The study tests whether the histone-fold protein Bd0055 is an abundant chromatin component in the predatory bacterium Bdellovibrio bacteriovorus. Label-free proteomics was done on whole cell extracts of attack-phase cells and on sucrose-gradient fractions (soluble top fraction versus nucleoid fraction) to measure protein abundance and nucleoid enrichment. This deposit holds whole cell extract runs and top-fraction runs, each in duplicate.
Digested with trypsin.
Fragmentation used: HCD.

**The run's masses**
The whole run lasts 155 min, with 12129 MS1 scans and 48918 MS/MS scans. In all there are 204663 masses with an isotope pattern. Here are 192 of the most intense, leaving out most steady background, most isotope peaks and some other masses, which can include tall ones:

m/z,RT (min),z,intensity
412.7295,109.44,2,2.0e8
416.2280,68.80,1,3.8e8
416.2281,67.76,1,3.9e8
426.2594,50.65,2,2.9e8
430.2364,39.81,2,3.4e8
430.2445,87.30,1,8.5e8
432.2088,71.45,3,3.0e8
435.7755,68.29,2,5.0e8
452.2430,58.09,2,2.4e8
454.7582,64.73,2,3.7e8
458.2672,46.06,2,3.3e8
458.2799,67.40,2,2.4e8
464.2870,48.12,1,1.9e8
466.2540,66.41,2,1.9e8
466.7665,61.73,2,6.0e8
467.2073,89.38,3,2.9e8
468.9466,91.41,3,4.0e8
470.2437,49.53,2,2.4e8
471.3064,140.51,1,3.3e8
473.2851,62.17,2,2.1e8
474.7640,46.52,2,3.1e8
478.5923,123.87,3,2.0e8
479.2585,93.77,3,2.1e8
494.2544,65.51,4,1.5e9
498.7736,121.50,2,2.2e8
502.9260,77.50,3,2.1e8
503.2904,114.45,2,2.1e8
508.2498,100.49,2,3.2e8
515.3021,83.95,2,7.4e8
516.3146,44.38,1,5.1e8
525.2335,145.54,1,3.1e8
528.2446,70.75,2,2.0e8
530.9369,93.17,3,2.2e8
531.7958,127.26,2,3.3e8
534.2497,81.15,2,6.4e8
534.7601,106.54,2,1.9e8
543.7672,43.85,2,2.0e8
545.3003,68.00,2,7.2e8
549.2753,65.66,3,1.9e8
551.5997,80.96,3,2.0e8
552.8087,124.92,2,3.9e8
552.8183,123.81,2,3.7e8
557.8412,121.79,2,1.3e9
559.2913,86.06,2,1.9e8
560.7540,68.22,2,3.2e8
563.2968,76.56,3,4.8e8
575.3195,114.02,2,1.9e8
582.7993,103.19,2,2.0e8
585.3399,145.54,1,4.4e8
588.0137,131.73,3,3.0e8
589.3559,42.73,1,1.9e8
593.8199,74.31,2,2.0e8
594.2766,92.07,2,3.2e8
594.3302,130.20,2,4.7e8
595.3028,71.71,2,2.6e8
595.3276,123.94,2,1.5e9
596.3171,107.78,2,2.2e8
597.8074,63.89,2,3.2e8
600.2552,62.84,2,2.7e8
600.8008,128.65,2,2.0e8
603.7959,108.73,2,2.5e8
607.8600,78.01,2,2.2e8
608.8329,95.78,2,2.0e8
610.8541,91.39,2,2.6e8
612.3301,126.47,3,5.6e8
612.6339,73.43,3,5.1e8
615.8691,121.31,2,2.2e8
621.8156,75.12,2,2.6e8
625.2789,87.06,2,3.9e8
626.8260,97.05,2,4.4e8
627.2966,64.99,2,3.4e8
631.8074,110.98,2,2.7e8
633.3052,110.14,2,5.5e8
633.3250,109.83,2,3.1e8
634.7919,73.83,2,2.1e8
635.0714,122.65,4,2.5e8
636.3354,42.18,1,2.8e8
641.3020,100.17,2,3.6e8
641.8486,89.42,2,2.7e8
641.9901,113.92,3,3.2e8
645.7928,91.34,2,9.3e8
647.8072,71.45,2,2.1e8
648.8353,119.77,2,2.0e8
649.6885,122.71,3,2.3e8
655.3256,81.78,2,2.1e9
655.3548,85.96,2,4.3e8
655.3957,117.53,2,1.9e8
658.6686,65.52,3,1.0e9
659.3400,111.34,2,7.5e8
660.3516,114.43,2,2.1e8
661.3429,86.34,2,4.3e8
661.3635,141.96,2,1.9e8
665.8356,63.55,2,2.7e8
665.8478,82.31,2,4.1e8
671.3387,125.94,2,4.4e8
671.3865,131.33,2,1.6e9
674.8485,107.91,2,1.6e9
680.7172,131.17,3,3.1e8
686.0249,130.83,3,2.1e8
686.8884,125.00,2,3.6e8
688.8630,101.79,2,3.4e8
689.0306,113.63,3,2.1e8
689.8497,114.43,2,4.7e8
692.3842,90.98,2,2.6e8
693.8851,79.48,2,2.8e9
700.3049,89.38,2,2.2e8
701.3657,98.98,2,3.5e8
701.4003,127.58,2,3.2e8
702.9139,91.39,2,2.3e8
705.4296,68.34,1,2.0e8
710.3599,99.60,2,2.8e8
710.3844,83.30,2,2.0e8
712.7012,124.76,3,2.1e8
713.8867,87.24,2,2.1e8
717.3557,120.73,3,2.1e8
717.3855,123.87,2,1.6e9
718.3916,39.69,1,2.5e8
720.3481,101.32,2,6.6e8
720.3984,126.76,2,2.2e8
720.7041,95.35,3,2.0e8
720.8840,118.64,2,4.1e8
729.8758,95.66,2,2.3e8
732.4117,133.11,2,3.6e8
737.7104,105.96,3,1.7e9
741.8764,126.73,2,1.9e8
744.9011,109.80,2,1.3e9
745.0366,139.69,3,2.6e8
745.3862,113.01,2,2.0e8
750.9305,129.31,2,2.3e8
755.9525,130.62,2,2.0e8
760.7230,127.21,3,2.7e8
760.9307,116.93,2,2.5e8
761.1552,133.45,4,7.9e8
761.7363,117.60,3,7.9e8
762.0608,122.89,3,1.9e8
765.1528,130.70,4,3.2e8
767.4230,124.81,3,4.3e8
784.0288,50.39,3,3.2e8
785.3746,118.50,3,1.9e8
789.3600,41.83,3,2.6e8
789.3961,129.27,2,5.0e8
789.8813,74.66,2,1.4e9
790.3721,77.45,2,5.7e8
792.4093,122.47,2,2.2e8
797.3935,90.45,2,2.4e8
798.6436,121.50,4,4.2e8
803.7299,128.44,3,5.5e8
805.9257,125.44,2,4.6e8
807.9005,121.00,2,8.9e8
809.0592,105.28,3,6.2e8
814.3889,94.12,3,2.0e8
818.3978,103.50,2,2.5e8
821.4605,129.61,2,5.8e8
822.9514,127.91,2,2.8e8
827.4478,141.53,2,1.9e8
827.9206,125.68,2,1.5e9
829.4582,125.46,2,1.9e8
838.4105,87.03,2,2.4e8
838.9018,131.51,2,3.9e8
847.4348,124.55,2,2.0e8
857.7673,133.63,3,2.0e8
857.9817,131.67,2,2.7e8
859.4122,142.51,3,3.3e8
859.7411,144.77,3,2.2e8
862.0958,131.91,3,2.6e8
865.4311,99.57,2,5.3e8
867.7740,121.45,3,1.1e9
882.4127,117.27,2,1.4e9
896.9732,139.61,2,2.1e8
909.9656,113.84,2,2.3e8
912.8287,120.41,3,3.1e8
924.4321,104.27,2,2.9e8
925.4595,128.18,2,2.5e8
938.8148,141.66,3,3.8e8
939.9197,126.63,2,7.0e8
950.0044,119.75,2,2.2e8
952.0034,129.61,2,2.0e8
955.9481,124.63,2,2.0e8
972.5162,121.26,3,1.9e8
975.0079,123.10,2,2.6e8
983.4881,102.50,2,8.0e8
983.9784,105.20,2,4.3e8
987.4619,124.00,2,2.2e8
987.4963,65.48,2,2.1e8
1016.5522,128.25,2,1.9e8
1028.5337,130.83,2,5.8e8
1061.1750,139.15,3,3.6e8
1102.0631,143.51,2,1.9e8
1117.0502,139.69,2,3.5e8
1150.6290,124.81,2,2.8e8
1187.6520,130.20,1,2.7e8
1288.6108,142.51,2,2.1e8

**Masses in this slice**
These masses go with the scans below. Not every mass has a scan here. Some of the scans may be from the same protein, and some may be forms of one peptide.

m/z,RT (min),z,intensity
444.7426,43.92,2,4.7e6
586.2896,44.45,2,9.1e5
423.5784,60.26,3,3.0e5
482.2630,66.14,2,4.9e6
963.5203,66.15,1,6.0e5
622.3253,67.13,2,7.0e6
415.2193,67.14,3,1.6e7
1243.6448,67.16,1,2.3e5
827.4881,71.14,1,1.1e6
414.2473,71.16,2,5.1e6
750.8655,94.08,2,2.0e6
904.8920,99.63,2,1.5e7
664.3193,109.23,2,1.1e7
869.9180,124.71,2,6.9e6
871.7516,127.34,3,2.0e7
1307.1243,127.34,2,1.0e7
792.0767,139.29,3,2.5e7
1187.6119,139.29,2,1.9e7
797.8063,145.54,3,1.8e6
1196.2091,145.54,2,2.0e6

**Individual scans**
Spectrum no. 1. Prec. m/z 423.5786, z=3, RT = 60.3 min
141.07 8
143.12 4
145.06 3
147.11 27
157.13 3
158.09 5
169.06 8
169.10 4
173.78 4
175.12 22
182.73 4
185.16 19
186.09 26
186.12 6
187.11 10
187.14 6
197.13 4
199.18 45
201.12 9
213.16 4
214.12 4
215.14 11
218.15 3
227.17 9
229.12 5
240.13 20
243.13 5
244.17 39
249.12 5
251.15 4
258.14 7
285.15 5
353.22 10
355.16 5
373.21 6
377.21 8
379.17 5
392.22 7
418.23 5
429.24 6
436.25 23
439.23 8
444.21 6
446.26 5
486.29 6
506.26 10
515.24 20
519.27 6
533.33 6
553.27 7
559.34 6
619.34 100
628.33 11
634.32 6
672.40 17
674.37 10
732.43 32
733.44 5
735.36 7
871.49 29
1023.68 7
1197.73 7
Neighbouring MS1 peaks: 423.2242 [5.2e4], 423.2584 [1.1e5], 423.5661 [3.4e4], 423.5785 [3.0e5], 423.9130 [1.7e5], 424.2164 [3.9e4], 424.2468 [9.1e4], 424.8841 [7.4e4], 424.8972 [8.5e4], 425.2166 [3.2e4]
Interpretation: ANVIAQK(cm)EIPK
Confidence in the match: 75%
Marked peaks:
- 244.17: y2
- 871.49: y7
- 147.11: y1
- 186.09: b2
- 436.25: y7^2
- 515.24: int(AQK(cm)E)
- 672.40: y5
- 169.06: b2-NH3
- 392.22: b7^2
- 486.29: y4
- 444.21: int(QK(cm)E)
- 429.24: int(K(cm)EI)
- 158.09: a2
- 285.15: b3

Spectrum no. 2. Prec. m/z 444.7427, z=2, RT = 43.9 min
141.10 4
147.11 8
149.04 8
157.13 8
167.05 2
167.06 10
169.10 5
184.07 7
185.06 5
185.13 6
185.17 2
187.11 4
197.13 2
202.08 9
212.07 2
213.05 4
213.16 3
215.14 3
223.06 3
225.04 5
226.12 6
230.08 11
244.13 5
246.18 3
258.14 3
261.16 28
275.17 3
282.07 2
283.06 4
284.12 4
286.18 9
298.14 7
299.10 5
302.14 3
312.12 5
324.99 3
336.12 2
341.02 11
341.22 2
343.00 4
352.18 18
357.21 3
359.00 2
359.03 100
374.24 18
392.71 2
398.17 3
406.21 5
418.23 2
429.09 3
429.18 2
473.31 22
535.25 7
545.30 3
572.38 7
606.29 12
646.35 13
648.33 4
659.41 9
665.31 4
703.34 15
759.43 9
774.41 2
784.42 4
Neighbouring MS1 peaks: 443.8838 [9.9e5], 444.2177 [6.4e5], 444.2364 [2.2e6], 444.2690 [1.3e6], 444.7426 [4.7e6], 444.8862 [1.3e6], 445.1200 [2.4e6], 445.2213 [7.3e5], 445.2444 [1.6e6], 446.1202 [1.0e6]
Interpretation: NDSVVINK
Confidence in the match: 70%
Could also be: NDSVVLNK, probability 25%
Marked peaks (top candidate):
- 261.16: y2
- 473.31: y4
- 374.24: y3
- 230.08: b2
- 286.18: int(SVV)
- 659.41: y6
- 202.08: a2
- 147.11: y1
- 572.38: y5
- 244.13: y2-NH3
- 299.10: b3-H2O
- 213.05: b2-NH3
- 284.12: int(DSV-H2O)
- 398.17: b4-H2O
- 302.14: int(DSV)
- 357.21: y3-NH3
- 212.07: b2-H2O

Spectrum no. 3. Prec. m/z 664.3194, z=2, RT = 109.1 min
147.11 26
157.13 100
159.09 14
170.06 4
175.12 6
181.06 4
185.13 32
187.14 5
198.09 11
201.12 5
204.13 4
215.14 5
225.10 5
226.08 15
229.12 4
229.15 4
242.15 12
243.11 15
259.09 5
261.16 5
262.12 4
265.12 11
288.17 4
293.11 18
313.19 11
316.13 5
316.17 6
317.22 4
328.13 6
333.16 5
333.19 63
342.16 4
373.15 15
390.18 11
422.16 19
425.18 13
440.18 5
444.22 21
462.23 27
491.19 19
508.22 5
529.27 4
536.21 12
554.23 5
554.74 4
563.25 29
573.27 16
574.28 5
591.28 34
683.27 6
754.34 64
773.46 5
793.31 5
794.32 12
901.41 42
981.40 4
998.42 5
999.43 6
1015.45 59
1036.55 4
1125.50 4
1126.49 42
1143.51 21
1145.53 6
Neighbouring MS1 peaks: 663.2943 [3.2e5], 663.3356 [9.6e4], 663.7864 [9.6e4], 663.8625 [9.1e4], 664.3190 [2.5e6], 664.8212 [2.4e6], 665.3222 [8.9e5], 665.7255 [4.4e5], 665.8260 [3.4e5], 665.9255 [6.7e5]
Interpretation: ALQNFYEEWK
Confidence in the match: 99%
Marked peaks:
- 157.13: a2
- 754.34: y5
- 333.19: y2
- 1015.45: y7
- 1126.49: y8-NH3
- 901.41: y6
- 591.28: y4
- 185.13: b2
- 563.25: y8-H2O^2
- 462.23: y3
- 147.11: y1
- 1143.51: y8
- 444.22: y3-H2O
- 422.16: int(YEE)
- 293.11: int(YE)
- 573.27: y4-H2O
- 243.11: int(QN)
- 159.09: imm. W
- 425.18: int(NFY)
- 242.15: int(LQ)
- 313.19: b3
- 265.12: int(YE-CO)
- 390.18: int(QNF)
- 316.17: y2-NH3
- 316.13: int(EW)
- 440.18: int(FYE)
- 998.42: y7-NH3
- 554.23: int(NFYE)
- 259.09: int(EE)
- 262.12: int(NF)
- 1125.50: y8-H2O

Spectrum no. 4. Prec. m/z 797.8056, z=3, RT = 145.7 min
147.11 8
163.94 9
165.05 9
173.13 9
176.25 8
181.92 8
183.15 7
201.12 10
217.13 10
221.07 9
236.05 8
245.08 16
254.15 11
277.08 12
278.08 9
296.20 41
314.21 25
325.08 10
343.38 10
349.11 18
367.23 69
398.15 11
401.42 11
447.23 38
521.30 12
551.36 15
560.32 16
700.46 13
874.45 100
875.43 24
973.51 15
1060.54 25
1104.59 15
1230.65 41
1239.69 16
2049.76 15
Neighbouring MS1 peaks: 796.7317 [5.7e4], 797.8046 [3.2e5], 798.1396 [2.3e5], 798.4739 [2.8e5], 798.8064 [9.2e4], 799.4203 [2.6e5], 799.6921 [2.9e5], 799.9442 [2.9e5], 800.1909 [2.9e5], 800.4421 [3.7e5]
Interpretation: LSILAPVGIALLGLSVGQEINWK
Confidence in the match: 90%
Marked peaks:
- 874.45: y7
- 367.23: int(PVGI)
- 1230.65: y11
- 296.20: b3-H2O
- 447.23: y3
- 1060.54: y9
- 314.21: b3
- 560.32: y4
- 551.36: int(PVGIAL)
- 973.51: y8
- 254.15: int(PVG)
- 201.12: b2
- 173.13: a2
- 147.11: y1

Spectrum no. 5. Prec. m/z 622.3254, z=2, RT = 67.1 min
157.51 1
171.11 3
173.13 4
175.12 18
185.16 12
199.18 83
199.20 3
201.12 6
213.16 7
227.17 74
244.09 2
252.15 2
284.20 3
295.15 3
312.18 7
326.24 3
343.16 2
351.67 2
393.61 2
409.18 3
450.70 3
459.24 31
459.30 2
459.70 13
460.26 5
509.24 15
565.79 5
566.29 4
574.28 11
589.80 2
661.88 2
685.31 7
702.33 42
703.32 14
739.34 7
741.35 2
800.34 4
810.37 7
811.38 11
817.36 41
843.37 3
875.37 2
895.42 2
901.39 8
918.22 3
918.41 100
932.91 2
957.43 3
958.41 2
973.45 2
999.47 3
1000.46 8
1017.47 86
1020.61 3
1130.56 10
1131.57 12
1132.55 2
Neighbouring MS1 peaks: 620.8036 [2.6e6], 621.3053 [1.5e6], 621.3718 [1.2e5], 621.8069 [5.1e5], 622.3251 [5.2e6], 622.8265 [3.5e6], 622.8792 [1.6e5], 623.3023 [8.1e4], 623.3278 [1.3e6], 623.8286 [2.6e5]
Interpretation: ILVTDQDFHR
Confidence in the match: 99%
Marked peaks:
- 918.41: y7
- 1017.47: y8
- 199.18: a2
- 227.17: b2
- 702.33: y5
- 817.36: y6
- 459.24: y3
- 175.12: y1
- 509.24: y8^2
- 459.70: y7^2
- 185.16: int(LV-CO)
- 1131.57: y9 13C
- 1130.56: y9
- 213.16: int(LV)
- 312.18: y2
- 201.12: int(VT)
- 173.13: int(VT-CO)
- 450.70: y7-H2O^2
- 295.15: y2-NH3
- 409.18: y6^2
- 326.24: b3
- 999.47: y8-H2O
- 343.16: y5-NH3^2
- 244.09: int(DQ)
- 351.67: y5^2

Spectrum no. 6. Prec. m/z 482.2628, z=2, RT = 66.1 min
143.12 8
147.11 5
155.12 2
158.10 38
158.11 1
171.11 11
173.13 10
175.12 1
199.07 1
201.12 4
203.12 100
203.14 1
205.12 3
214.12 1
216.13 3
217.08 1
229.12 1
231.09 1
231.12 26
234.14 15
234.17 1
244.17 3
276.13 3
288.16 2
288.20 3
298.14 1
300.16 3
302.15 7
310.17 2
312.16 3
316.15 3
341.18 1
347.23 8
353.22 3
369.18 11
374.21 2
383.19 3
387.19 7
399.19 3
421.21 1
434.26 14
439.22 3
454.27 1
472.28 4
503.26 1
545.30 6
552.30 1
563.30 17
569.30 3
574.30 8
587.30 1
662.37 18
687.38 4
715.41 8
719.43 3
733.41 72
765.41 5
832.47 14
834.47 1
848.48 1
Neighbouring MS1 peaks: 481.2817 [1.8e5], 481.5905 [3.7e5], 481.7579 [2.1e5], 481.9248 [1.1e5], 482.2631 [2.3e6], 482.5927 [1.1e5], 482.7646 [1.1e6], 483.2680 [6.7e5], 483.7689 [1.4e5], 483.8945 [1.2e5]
Interpretation: MVAVESLSK
Confidence in the match: 99%
Marked peaks:
- 203.12: a2
- 733.41: y7
- 231.12: b2
- 662.37: y6
- 563.30: y5
- 234.14: y2
- 832.47: y8
- 434.26: y4
- 171.11: int(VA)
- 173.13: int(SL-CO)
- 143.12: int(VA-CO)
- 347.23: y3
- 387.19: int(AVES)
- 302.15: b3
- 545.30: y5-H2O
- 147.11: y1
- 201.12: int(SL)
- 300.16: int(AVE)
- 316.15: int(VES)
- 216.13: y2-H2O
- 288.16: int(SLS)
- 298.14: int(VES-H2O)
- 229.12: int(VE)
- 199.07: int(ES-H2O)
- 217.08: int(ES)

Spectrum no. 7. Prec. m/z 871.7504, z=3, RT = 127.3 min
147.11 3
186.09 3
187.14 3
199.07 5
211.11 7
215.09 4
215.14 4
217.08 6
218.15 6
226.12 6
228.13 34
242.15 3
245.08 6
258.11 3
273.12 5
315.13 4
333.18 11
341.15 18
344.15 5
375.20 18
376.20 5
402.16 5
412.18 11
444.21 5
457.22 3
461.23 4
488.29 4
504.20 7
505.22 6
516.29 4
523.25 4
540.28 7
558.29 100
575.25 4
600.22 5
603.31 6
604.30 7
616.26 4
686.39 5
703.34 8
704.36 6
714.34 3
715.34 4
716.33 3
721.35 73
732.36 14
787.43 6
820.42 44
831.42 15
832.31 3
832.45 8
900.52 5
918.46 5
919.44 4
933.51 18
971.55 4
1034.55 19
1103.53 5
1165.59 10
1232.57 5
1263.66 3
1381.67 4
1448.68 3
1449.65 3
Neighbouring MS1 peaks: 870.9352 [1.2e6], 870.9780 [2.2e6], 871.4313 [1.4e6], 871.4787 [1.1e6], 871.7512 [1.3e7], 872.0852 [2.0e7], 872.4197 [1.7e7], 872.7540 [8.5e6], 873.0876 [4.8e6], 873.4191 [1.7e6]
Interpretation: VQFLDEVSGQESEMTLVYPQDAK
Confidence in the match: 99%
Marked peaks:
- 558.29: y5
- 721.35: y6
- 820.42: y7
- 228.13: b2
- 1034.55: y9
- 375.20: b3
- 341.15: int(PQD)
- 933.51: y8
- 831.42: b7
- 732.36: b6
- 333.18: y3
- 412.18: int(PQDA)
- 1165.59: y10
- 703.34: y6-H2O
- 540.28: y5-H2O
- 211.11: b2-NH3
- 603.31: b5
- 218.15: y2
- 217.08: int(ES)
- 704.36: a6
- 245.08: int(DE)
- 226.12: int(PQ)
- 273.12: int(SGQ)
- 1232.57: b11
- 402.16: int(SGQE)
- 344.15: int(DEV)
- 199.07: int(ES-H2O)
- 918.46: b8
- 444.21: y4-NH3
- 1103.53: b10
- 488.29: b4
- 461.23: y4
- 1381.67: y12
- 215.14: int(TL)
- 315.13: int(GQE)
- 714.34: b6-H2O
- 186.09: int(GQ)
- 187.14: int(TL-CO)
- 258.11: int(QE)
- 147.11: y1

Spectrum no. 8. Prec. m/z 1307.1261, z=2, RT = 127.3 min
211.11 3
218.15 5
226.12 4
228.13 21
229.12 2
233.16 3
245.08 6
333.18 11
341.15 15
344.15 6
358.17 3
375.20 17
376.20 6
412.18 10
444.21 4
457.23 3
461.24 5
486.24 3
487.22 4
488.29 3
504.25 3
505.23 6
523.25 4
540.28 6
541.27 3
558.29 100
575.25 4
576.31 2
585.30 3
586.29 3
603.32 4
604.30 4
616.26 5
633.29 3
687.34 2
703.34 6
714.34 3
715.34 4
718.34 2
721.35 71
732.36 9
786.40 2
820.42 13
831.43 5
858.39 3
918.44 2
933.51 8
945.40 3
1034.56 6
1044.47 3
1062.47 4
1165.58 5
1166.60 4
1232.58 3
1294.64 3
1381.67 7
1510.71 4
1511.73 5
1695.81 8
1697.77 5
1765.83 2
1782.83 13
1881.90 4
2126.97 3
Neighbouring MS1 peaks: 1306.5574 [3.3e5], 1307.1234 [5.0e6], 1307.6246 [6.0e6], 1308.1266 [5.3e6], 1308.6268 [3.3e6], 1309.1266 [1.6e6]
Same neutral mass as scan 7, in a different charge state and at about the same time. The peaks in common include that scan's y4, y5, y6, y7, y8, y9, y10 and y12.
Interpretation: VQFLDEVSGQESEMTLVYPQDAK
Confidence in the match: 99%
Marked peaks:
- 558.29: y5
- 721.35: y6
- 228.13: b2
- 375.20: b3
- 341.15: int(PQD)
- 820.42: y7
- 1782.83: y16
- 333.18: y3
- 412.18: int(PQDA)
- 732.36: b6
- 933.51: y8
- 1695.81: y15
- 1381.67: y12
- 540.28: y5-H2O
- 505.23: int(FLDE)
- 245.08: int(DE)
- 344.15: int(DEV)
- 703.34: y6-H2O
- 1034.56: y9
- 831.43: b7
- 218.15: y2
- 1165.58: y10
- 461.24: y4
- 1510.71: y13
- 1881.90: y17
- 226.12: int(PQ)
- 444.21: y4-NH3
- 715.34: b6-NH3
- 603.32: b5
- 714.34: b6-H2O
- 211.11: b2-NH3
- 586.29: b5-NH3
- 488.29: b4
- 457.23: int(LDEV)
- 1232.58: b11
- 504.25: int(QFLD)
- 1294.64: y11
- 585.30: b5-H2O
- 229.12: int(LD)

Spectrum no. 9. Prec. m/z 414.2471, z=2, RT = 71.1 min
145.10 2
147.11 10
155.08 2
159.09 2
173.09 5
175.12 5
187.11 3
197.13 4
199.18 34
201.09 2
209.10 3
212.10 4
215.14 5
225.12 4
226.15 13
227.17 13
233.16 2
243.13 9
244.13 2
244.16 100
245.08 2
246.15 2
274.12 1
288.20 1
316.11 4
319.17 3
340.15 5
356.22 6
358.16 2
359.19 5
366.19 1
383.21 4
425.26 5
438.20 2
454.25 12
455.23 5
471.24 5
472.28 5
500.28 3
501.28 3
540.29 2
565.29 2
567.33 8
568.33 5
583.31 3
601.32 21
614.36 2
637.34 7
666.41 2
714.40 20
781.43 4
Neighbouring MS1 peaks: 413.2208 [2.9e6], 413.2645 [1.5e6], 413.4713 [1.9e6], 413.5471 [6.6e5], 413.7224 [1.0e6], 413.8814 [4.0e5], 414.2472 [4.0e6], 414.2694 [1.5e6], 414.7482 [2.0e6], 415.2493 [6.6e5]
Interpretation: ILEIDPK
Confidence in the match: 99%
Marked peaks:
- 244.16: y2
- 199.18: a2
- 601.32: y5
- 714.40: y6
- 227.17: b2
- 226.15: y2-H2O
- 147.11: y1
- 243.13: int(LE)
- 356.22: b3
- 215.14: int(LE-CO)
- 340.15: int(EID-H2O)
- 359.19: y3
- 472.28: y4
- 471.24: int(LEID)
- 225.12: int(LE-H2O)
- 583.31: y5-H2O
- 358.16: int(EID)

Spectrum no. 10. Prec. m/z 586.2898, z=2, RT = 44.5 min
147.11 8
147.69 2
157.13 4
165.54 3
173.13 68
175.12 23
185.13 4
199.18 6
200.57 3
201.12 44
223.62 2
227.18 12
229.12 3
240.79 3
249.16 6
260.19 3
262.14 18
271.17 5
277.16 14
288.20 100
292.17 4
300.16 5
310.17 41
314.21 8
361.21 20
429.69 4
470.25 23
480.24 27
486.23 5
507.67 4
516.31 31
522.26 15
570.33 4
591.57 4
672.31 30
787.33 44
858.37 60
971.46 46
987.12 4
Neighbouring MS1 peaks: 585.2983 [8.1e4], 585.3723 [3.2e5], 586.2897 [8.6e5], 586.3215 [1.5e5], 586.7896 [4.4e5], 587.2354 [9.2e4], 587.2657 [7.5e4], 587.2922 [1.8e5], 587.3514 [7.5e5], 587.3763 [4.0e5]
Interpretation: SILADSDSAHR
Confidence in the match: 99%
Marked peaks:
- 173.13: a2
- 858.37: y8
- 971.46: y9
- 787.33: y7
- 201.12: b2
- 672.31: y6
- 175.12: y1
- 470.25: y4
- 227.18: int(IL)
- 314.21: b3
- 199.18: int(IL-CO)
- 486.23: y9^2
- 300.16: int(LAD)
- 185.13: int(LA)
- 157.13: int(LA-CO)
- 429.69: y8^2

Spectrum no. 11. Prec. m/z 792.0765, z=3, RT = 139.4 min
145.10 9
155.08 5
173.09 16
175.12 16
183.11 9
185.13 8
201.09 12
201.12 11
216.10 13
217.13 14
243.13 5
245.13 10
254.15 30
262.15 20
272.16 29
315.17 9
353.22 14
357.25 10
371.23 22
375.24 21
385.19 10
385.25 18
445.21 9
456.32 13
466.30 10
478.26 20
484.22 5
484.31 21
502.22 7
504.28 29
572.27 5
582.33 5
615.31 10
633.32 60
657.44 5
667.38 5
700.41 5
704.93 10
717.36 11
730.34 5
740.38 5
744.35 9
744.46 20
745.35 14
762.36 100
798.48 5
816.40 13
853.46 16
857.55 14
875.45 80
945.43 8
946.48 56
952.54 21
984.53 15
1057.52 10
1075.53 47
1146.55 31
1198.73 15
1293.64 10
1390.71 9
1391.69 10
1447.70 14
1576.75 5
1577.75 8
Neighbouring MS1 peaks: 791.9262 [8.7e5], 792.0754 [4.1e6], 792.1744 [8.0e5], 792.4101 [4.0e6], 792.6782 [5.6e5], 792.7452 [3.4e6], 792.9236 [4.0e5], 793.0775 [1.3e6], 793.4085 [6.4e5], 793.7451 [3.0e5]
Interpretation: LSALVSQVEGPFAEALEEELSR
Confidence in the match: 99%
Marked peaks:
- 762.36: y6
- 875.45: y7
- 633.32: y5
- 946.48: y8
- 1075.53: y9
- 1146.55: y10
- 254.15: b3-H2O
- 504.28: y4
- 272.16: b3
- 371.23: int(SALV)
- 375.24: y3
- 484.31: b5
- 262.15: y2
- 385.25: b4
- 175.12: y1
- 173.09: int(AE-CO)
- 984.53: b10
- 1447.70: y13
- 456.32: a5
- 216.10: int(SQ)
- 201.09: int(AE)
- 201.12: b2
- 245.13: y2-NH3
- 357.25: a4
- 466.30: b5-H2O
- 1293.64: y11
- 615.31: y5-H2O
- 1057.52: y9-H2O
- 445.21: int(PFAE)
- 744.35: y6-H2O
- 315.17: int(VSQ)
- 183.11: b2-H2O
- 1577.75: y14 13C
- 185.13: int(AL)
- 1576.75: y14
- 155.08: int(GP)
- 243.13: int(LE)

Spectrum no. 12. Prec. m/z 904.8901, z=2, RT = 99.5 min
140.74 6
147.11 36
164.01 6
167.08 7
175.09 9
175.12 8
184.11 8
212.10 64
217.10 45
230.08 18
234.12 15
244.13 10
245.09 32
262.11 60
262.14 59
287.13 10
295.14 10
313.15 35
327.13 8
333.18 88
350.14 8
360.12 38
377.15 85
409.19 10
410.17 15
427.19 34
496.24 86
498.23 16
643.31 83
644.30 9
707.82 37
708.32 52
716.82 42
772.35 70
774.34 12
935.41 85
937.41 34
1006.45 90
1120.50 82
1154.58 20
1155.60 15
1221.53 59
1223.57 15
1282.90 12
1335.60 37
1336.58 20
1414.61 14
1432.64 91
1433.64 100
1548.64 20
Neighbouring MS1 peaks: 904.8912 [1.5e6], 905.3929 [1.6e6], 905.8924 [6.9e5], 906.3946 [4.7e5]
Interpretation: FNDPNTNAYEFYADK
Confidence in the match: 99%
Marked peaks:
- 1433.64: y12 13C
- 1432.64: y12
- 1006.45: y8
- 333.18: y3
- 496.24: y4
- 377.15: b3
- 935.41: y7
- 643.31: y5
- 1120.50: y9
- 772.35: y6
- 212.10: int(PN)
- 262.11: b2
- 1221.53: y10
- 262.14: y2
- 708.32: y12-NH3^2
- 716.82: y12^2
- 360.12: b3-NH3
- 1335.60: y11
- 707.82: y12-H2O^2
- 147.11: y1
- 313.15: int(PNT)
- 427.19: int(PNTN)
- 245.09: b2-NH3
- 230.08: int(ND)
- 498.23: int(PNTNA)
- 234.12: a2
- 1414.61: y12-H2O
- 774.34: y13^2
- 295.14: int(PNT-H2O)
- 244.13: y2-H2O
- 287.13: int(TNA)
- 184.11: int(PN-CO)
- 327.13: int(NDP)

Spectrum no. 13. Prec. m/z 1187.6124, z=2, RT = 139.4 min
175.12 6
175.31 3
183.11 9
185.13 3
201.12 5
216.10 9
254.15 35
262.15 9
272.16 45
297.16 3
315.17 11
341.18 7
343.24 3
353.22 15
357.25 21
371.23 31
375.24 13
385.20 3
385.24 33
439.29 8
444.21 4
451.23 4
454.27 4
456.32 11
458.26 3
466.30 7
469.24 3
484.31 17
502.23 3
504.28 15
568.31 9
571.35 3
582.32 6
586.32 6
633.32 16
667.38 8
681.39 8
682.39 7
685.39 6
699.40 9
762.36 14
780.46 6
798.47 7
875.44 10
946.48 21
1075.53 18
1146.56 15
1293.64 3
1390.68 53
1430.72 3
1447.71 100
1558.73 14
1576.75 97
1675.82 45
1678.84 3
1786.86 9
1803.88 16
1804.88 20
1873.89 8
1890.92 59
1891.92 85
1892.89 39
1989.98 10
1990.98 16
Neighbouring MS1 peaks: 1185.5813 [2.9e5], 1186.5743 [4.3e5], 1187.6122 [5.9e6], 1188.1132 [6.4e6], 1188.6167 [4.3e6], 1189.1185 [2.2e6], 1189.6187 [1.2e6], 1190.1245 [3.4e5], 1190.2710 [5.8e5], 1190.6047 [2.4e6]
Same neutral mass as scan 11, in a different charge state and at about the same time. The peaks in common include that scan's y6, y7, y8, y9, y10, y11, y13 and y14.
Interpretation: LSALVSQVEGPFAEALEEELSR
Confidence in the match: 99%
Marked peaks:
- 1447.71: y13
- 1576.75: y14
- 1891.92: y17 13C
- 1890.92: y17
- 1390.68: y12
- 1675.82: y15
- 272.16: b3
- 254.15: b3-H2O
- 385.24: b4
- 371.23: int(SALV)
- 357.25: a4
- 946.48: y8
- 1804.88: y16 13C
- 1075.53: y9
- 484.31: b5
- 1803.88: y16
- 1990.98: y18 13C
- 633.32: y5
- 504.28: y4
- 1146.56: y10
- 762.36: y6
- 1558.73: y14-H2O
- 375.24: y3
- 315.17: int(VSQ)
- 456.32: a5
- 875.44: y7
- 1989.98: y18
- 1786.86: y16-NH3
- 183.11: b2-H2O
- 699.40: b7
- 262.15: y2
- 216.10: int(SQ)
- 681.39: b7-H2O
- 1873.89: y17-NH3
- 466.30: b5-H2O
- 798.47: b8
- 780.46: b8-H2O
- 175.12: y1
- 201.12: b2
- 444.21: int(SQVE)
- 1293.64: y11
- 571.35: b6
- 185.13: int(AL)
- 297.16: int(VSQ-H2O)

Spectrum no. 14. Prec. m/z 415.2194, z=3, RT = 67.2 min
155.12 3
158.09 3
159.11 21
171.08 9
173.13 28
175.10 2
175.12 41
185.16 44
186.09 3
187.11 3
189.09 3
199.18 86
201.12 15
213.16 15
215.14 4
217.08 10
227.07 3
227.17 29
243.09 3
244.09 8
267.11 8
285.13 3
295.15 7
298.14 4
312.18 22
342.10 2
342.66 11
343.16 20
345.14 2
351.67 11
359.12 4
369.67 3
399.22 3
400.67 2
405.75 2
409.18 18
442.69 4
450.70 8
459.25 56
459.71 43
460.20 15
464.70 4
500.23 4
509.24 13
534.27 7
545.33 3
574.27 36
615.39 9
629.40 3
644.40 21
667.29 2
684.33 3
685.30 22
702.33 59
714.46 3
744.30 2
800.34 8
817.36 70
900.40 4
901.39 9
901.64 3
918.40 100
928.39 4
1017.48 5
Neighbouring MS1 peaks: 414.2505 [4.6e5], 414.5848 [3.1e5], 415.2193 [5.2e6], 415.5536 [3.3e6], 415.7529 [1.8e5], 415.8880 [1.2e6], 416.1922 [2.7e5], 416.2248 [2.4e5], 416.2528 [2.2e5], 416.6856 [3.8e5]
The same neutral mass as scan 5, at another charge and at about the same time. Recurring here: that scan's y5, y5^2, y6, y6^2, y7, y7^2, y8 and y8^2.
Interpretation: ILVTDQDFHR
Confidence in the match: 99%
Marked peaks:
- 918.40: y7
- 199.18: a2
- 817.36: y6
- 702.33: y5
- 459.25: y3
- 185.16: int(LV-CO)
- 459.71: y7^2
- 175.12: y1
- 574.27: y4
- 227.17: b2
- 173.13: int(VT-CO)
- 312.18: y2
- 685.30: y5-NH3
- 343.16: y5-NH3^2
- 409.18: y6^2
- 201.12: int(VT)
- 213.16: int(LV)
- 509.24: y8^2
- 351.67: y5^2
- 342.66: y5-H2O^2
- 217.08: int(TD)
- 901.39: y7-NH3
- 244.09: int(DQ)
- 450.70: y7-H2O^2
- 800.34: y6-NH3
- 295.15: y2-NH3
- 1017.48: y8
- 900.40: y7-H2O
- 359.12: int(DQD)
- 500.23: y8-H2O^2
- 189.09: int(TD-CO)
- 684.33: y5-H2O
- 285.13: int(FH)
- 158.09: y1-NH3
- 345.14: int(TDQ)
- 400.67: y6-NH3^2

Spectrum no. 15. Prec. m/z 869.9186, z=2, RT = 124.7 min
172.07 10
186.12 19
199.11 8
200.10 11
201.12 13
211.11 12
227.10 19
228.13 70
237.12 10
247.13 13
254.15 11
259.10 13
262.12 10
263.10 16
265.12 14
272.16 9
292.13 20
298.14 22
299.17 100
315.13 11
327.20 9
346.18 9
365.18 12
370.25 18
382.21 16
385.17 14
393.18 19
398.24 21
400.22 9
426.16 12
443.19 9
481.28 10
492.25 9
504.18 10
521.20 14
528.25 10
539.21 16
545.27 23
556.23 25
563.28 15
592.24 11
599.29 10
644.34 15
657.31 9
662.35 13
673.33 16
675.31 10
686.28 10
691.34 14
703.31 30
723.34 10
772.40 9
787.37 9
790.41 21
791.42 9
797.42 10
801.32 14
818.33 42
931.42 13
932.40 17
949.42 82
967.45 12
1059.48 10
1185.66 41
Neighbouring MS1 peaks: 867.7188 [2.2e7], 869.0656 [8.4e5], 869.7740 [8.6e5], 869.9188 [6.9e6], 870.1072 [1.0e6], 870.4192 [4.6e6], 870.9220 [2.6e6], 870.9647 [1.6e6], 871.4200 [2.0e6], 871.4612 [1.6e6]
Interpretation: VQAVTYQPEASGNFDL
Confidence in the match: 90%
Marked peaks:
- 299.17: b3
- 949.42: y9
- 228.13: b2
- 556.23: int(PEASGN)
- 298.14: int(PEA)
- 790.41: b7
- 398.24: b4
- 393.18: int(TYQ)
- 370.25: a4
- 932.40: y9-NH3
- 644.34: b6-H2O
- 385.17: int(PEAS)
- 259.10: int(SGN)
- 662.35: b6
- 931.42: y9-H2O
- 247.13: y2
- 211.11: b2-NH3
- 254.15: int(AVT-H2O)
- 481.28: b5-H2O
- 723.34: y7
- 1059.48: y10-H2O
- 400.22: int(QAVT)
- 272.16: int(AVT)
- 772.40: b7-H2O
- 492.25: int(VTYQ)

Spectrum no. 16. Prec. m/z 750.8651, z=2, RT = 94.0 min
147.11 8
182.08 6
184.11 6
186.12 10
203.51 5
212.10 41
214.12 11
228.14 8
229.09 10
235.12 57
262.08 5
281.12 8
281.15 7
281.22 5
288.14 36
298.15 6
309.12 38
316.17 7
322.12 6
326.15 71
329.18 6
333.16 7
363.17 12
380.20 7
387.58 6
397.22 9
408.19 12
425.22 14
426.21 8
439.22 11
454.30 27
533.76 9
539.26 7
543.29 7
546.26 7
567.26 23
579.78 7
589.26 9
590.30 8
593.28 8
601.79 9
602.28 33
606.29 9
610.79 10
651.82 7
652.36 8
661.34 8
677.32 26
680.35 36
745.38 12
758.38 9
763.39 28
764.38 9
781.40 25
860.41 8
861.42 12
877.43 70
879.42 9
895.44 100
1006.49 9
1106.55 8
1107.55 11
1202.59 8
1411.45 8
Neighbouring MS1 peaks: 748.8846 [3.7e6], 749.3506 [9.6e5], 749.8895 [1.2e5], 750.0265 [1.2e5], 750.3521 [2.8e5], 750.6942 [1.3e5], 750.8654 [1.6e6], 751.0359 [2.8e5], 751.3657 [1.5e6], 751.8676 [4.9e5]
Interpretation: HPAFNITNPNNVY
Confidence in the match: 99%
Marked peaks:
- 895.44: b8
- 326.15: int(NPN)
- 877.43: b8-H2O
- 235.12: b2
- 212.10: int(NP)
- 680.35: b6
- 288.14: b3-H2O
- 602.28: b11-NH3^2
- 763.39: b7-H2O
- 781.40: b7
- 567.26: b5
- 425.22: int(PNNV)
- 214.12: int(NV)
- 1107.55: b10 13C
- 439.22: b8-H2O^2
- 610.79: b11^2
- 229.09: int(NN)
- 186.12: int(NV-CO)
- 606.29: y5
- 601.79: b11-H2O^2
- 589.26: y5-NH3
- 652.36: a6
- 228.14: int(NI)
- 1106.55: b10
- 281.15: y2
- 543.29: int(PAFNI)
- 333.16: int(AFN)
- 184.11: int(NP-CO)
- 329.18: int(NIT)
- 182.08: y1

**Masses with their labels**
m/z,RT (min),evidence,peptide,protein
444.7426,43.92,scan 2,NDSVVINK (I or L uncertain),pepN
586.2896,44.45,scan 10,SILADSDSAHR,pepN
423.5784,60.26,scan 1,ANVIAQK(cm)EIPK (uncertain),"rnk, if the peptide is right"
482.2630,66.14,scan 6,MVAVESLSK,pepN
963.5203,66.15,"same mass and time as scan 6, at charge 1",MVAVESLSK,pepN
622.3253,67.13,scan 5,ILVTDQDFHR,rnk
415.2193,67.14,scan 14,ILVTDQDFHR,rnk
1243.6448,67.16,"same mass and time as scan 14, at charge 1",ILVTDQDFHR,rnk
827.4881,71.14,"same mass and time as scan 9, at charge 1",ILEIDPK,pepN
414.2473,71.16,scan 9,ILEIDPK,pepN
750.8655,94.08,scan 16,HPAFNITNPNNVY,pepN
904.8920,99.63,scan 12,FNDPNTNAYEFYADK,pepN
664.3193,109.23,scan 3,ALQNFYEEWK,pepN
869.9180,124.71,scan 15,VQAVTYQPEASGNFDL,rnk
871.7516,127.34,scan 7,VQFLDEVSGQESEMTLVYPQDAK,rnk
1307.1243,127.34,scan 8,VQFLDEVSGQESEMTLVYPQDAK,rnk
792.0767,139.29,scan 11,LSALVSQVEGPFAEALEEELSR,rnk
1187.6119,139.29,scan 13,LSALVSQVEGPFAEALEEELSR,rnk
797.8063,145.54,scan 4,LSILAPVGIALLGLSVGQEINWK,rnk
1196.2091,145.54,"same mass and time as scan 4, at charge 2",LSILAPVGIALLGLSVGQEINWK,rnk

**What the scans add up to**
- Scans 2, 3, 6, 9, 10, 12 and 16: 7 peptides of Aminopeptidase N (pepN, Q6MK88). These scans cover residues 721-731, 734-751, 775-787, 800-821 and 854-862 of its 873 residues.
- Scans 4, 5, 7, 8, 11, 13, 14 and 15: 5 peptides of Regulator of nucleoside diphosphate kinase (rnk, Q6MQZ8). These scans cover residues 11-42, 62-84, 90-112 and 123-138 of its 138 residues. Scan 1 may belong here too.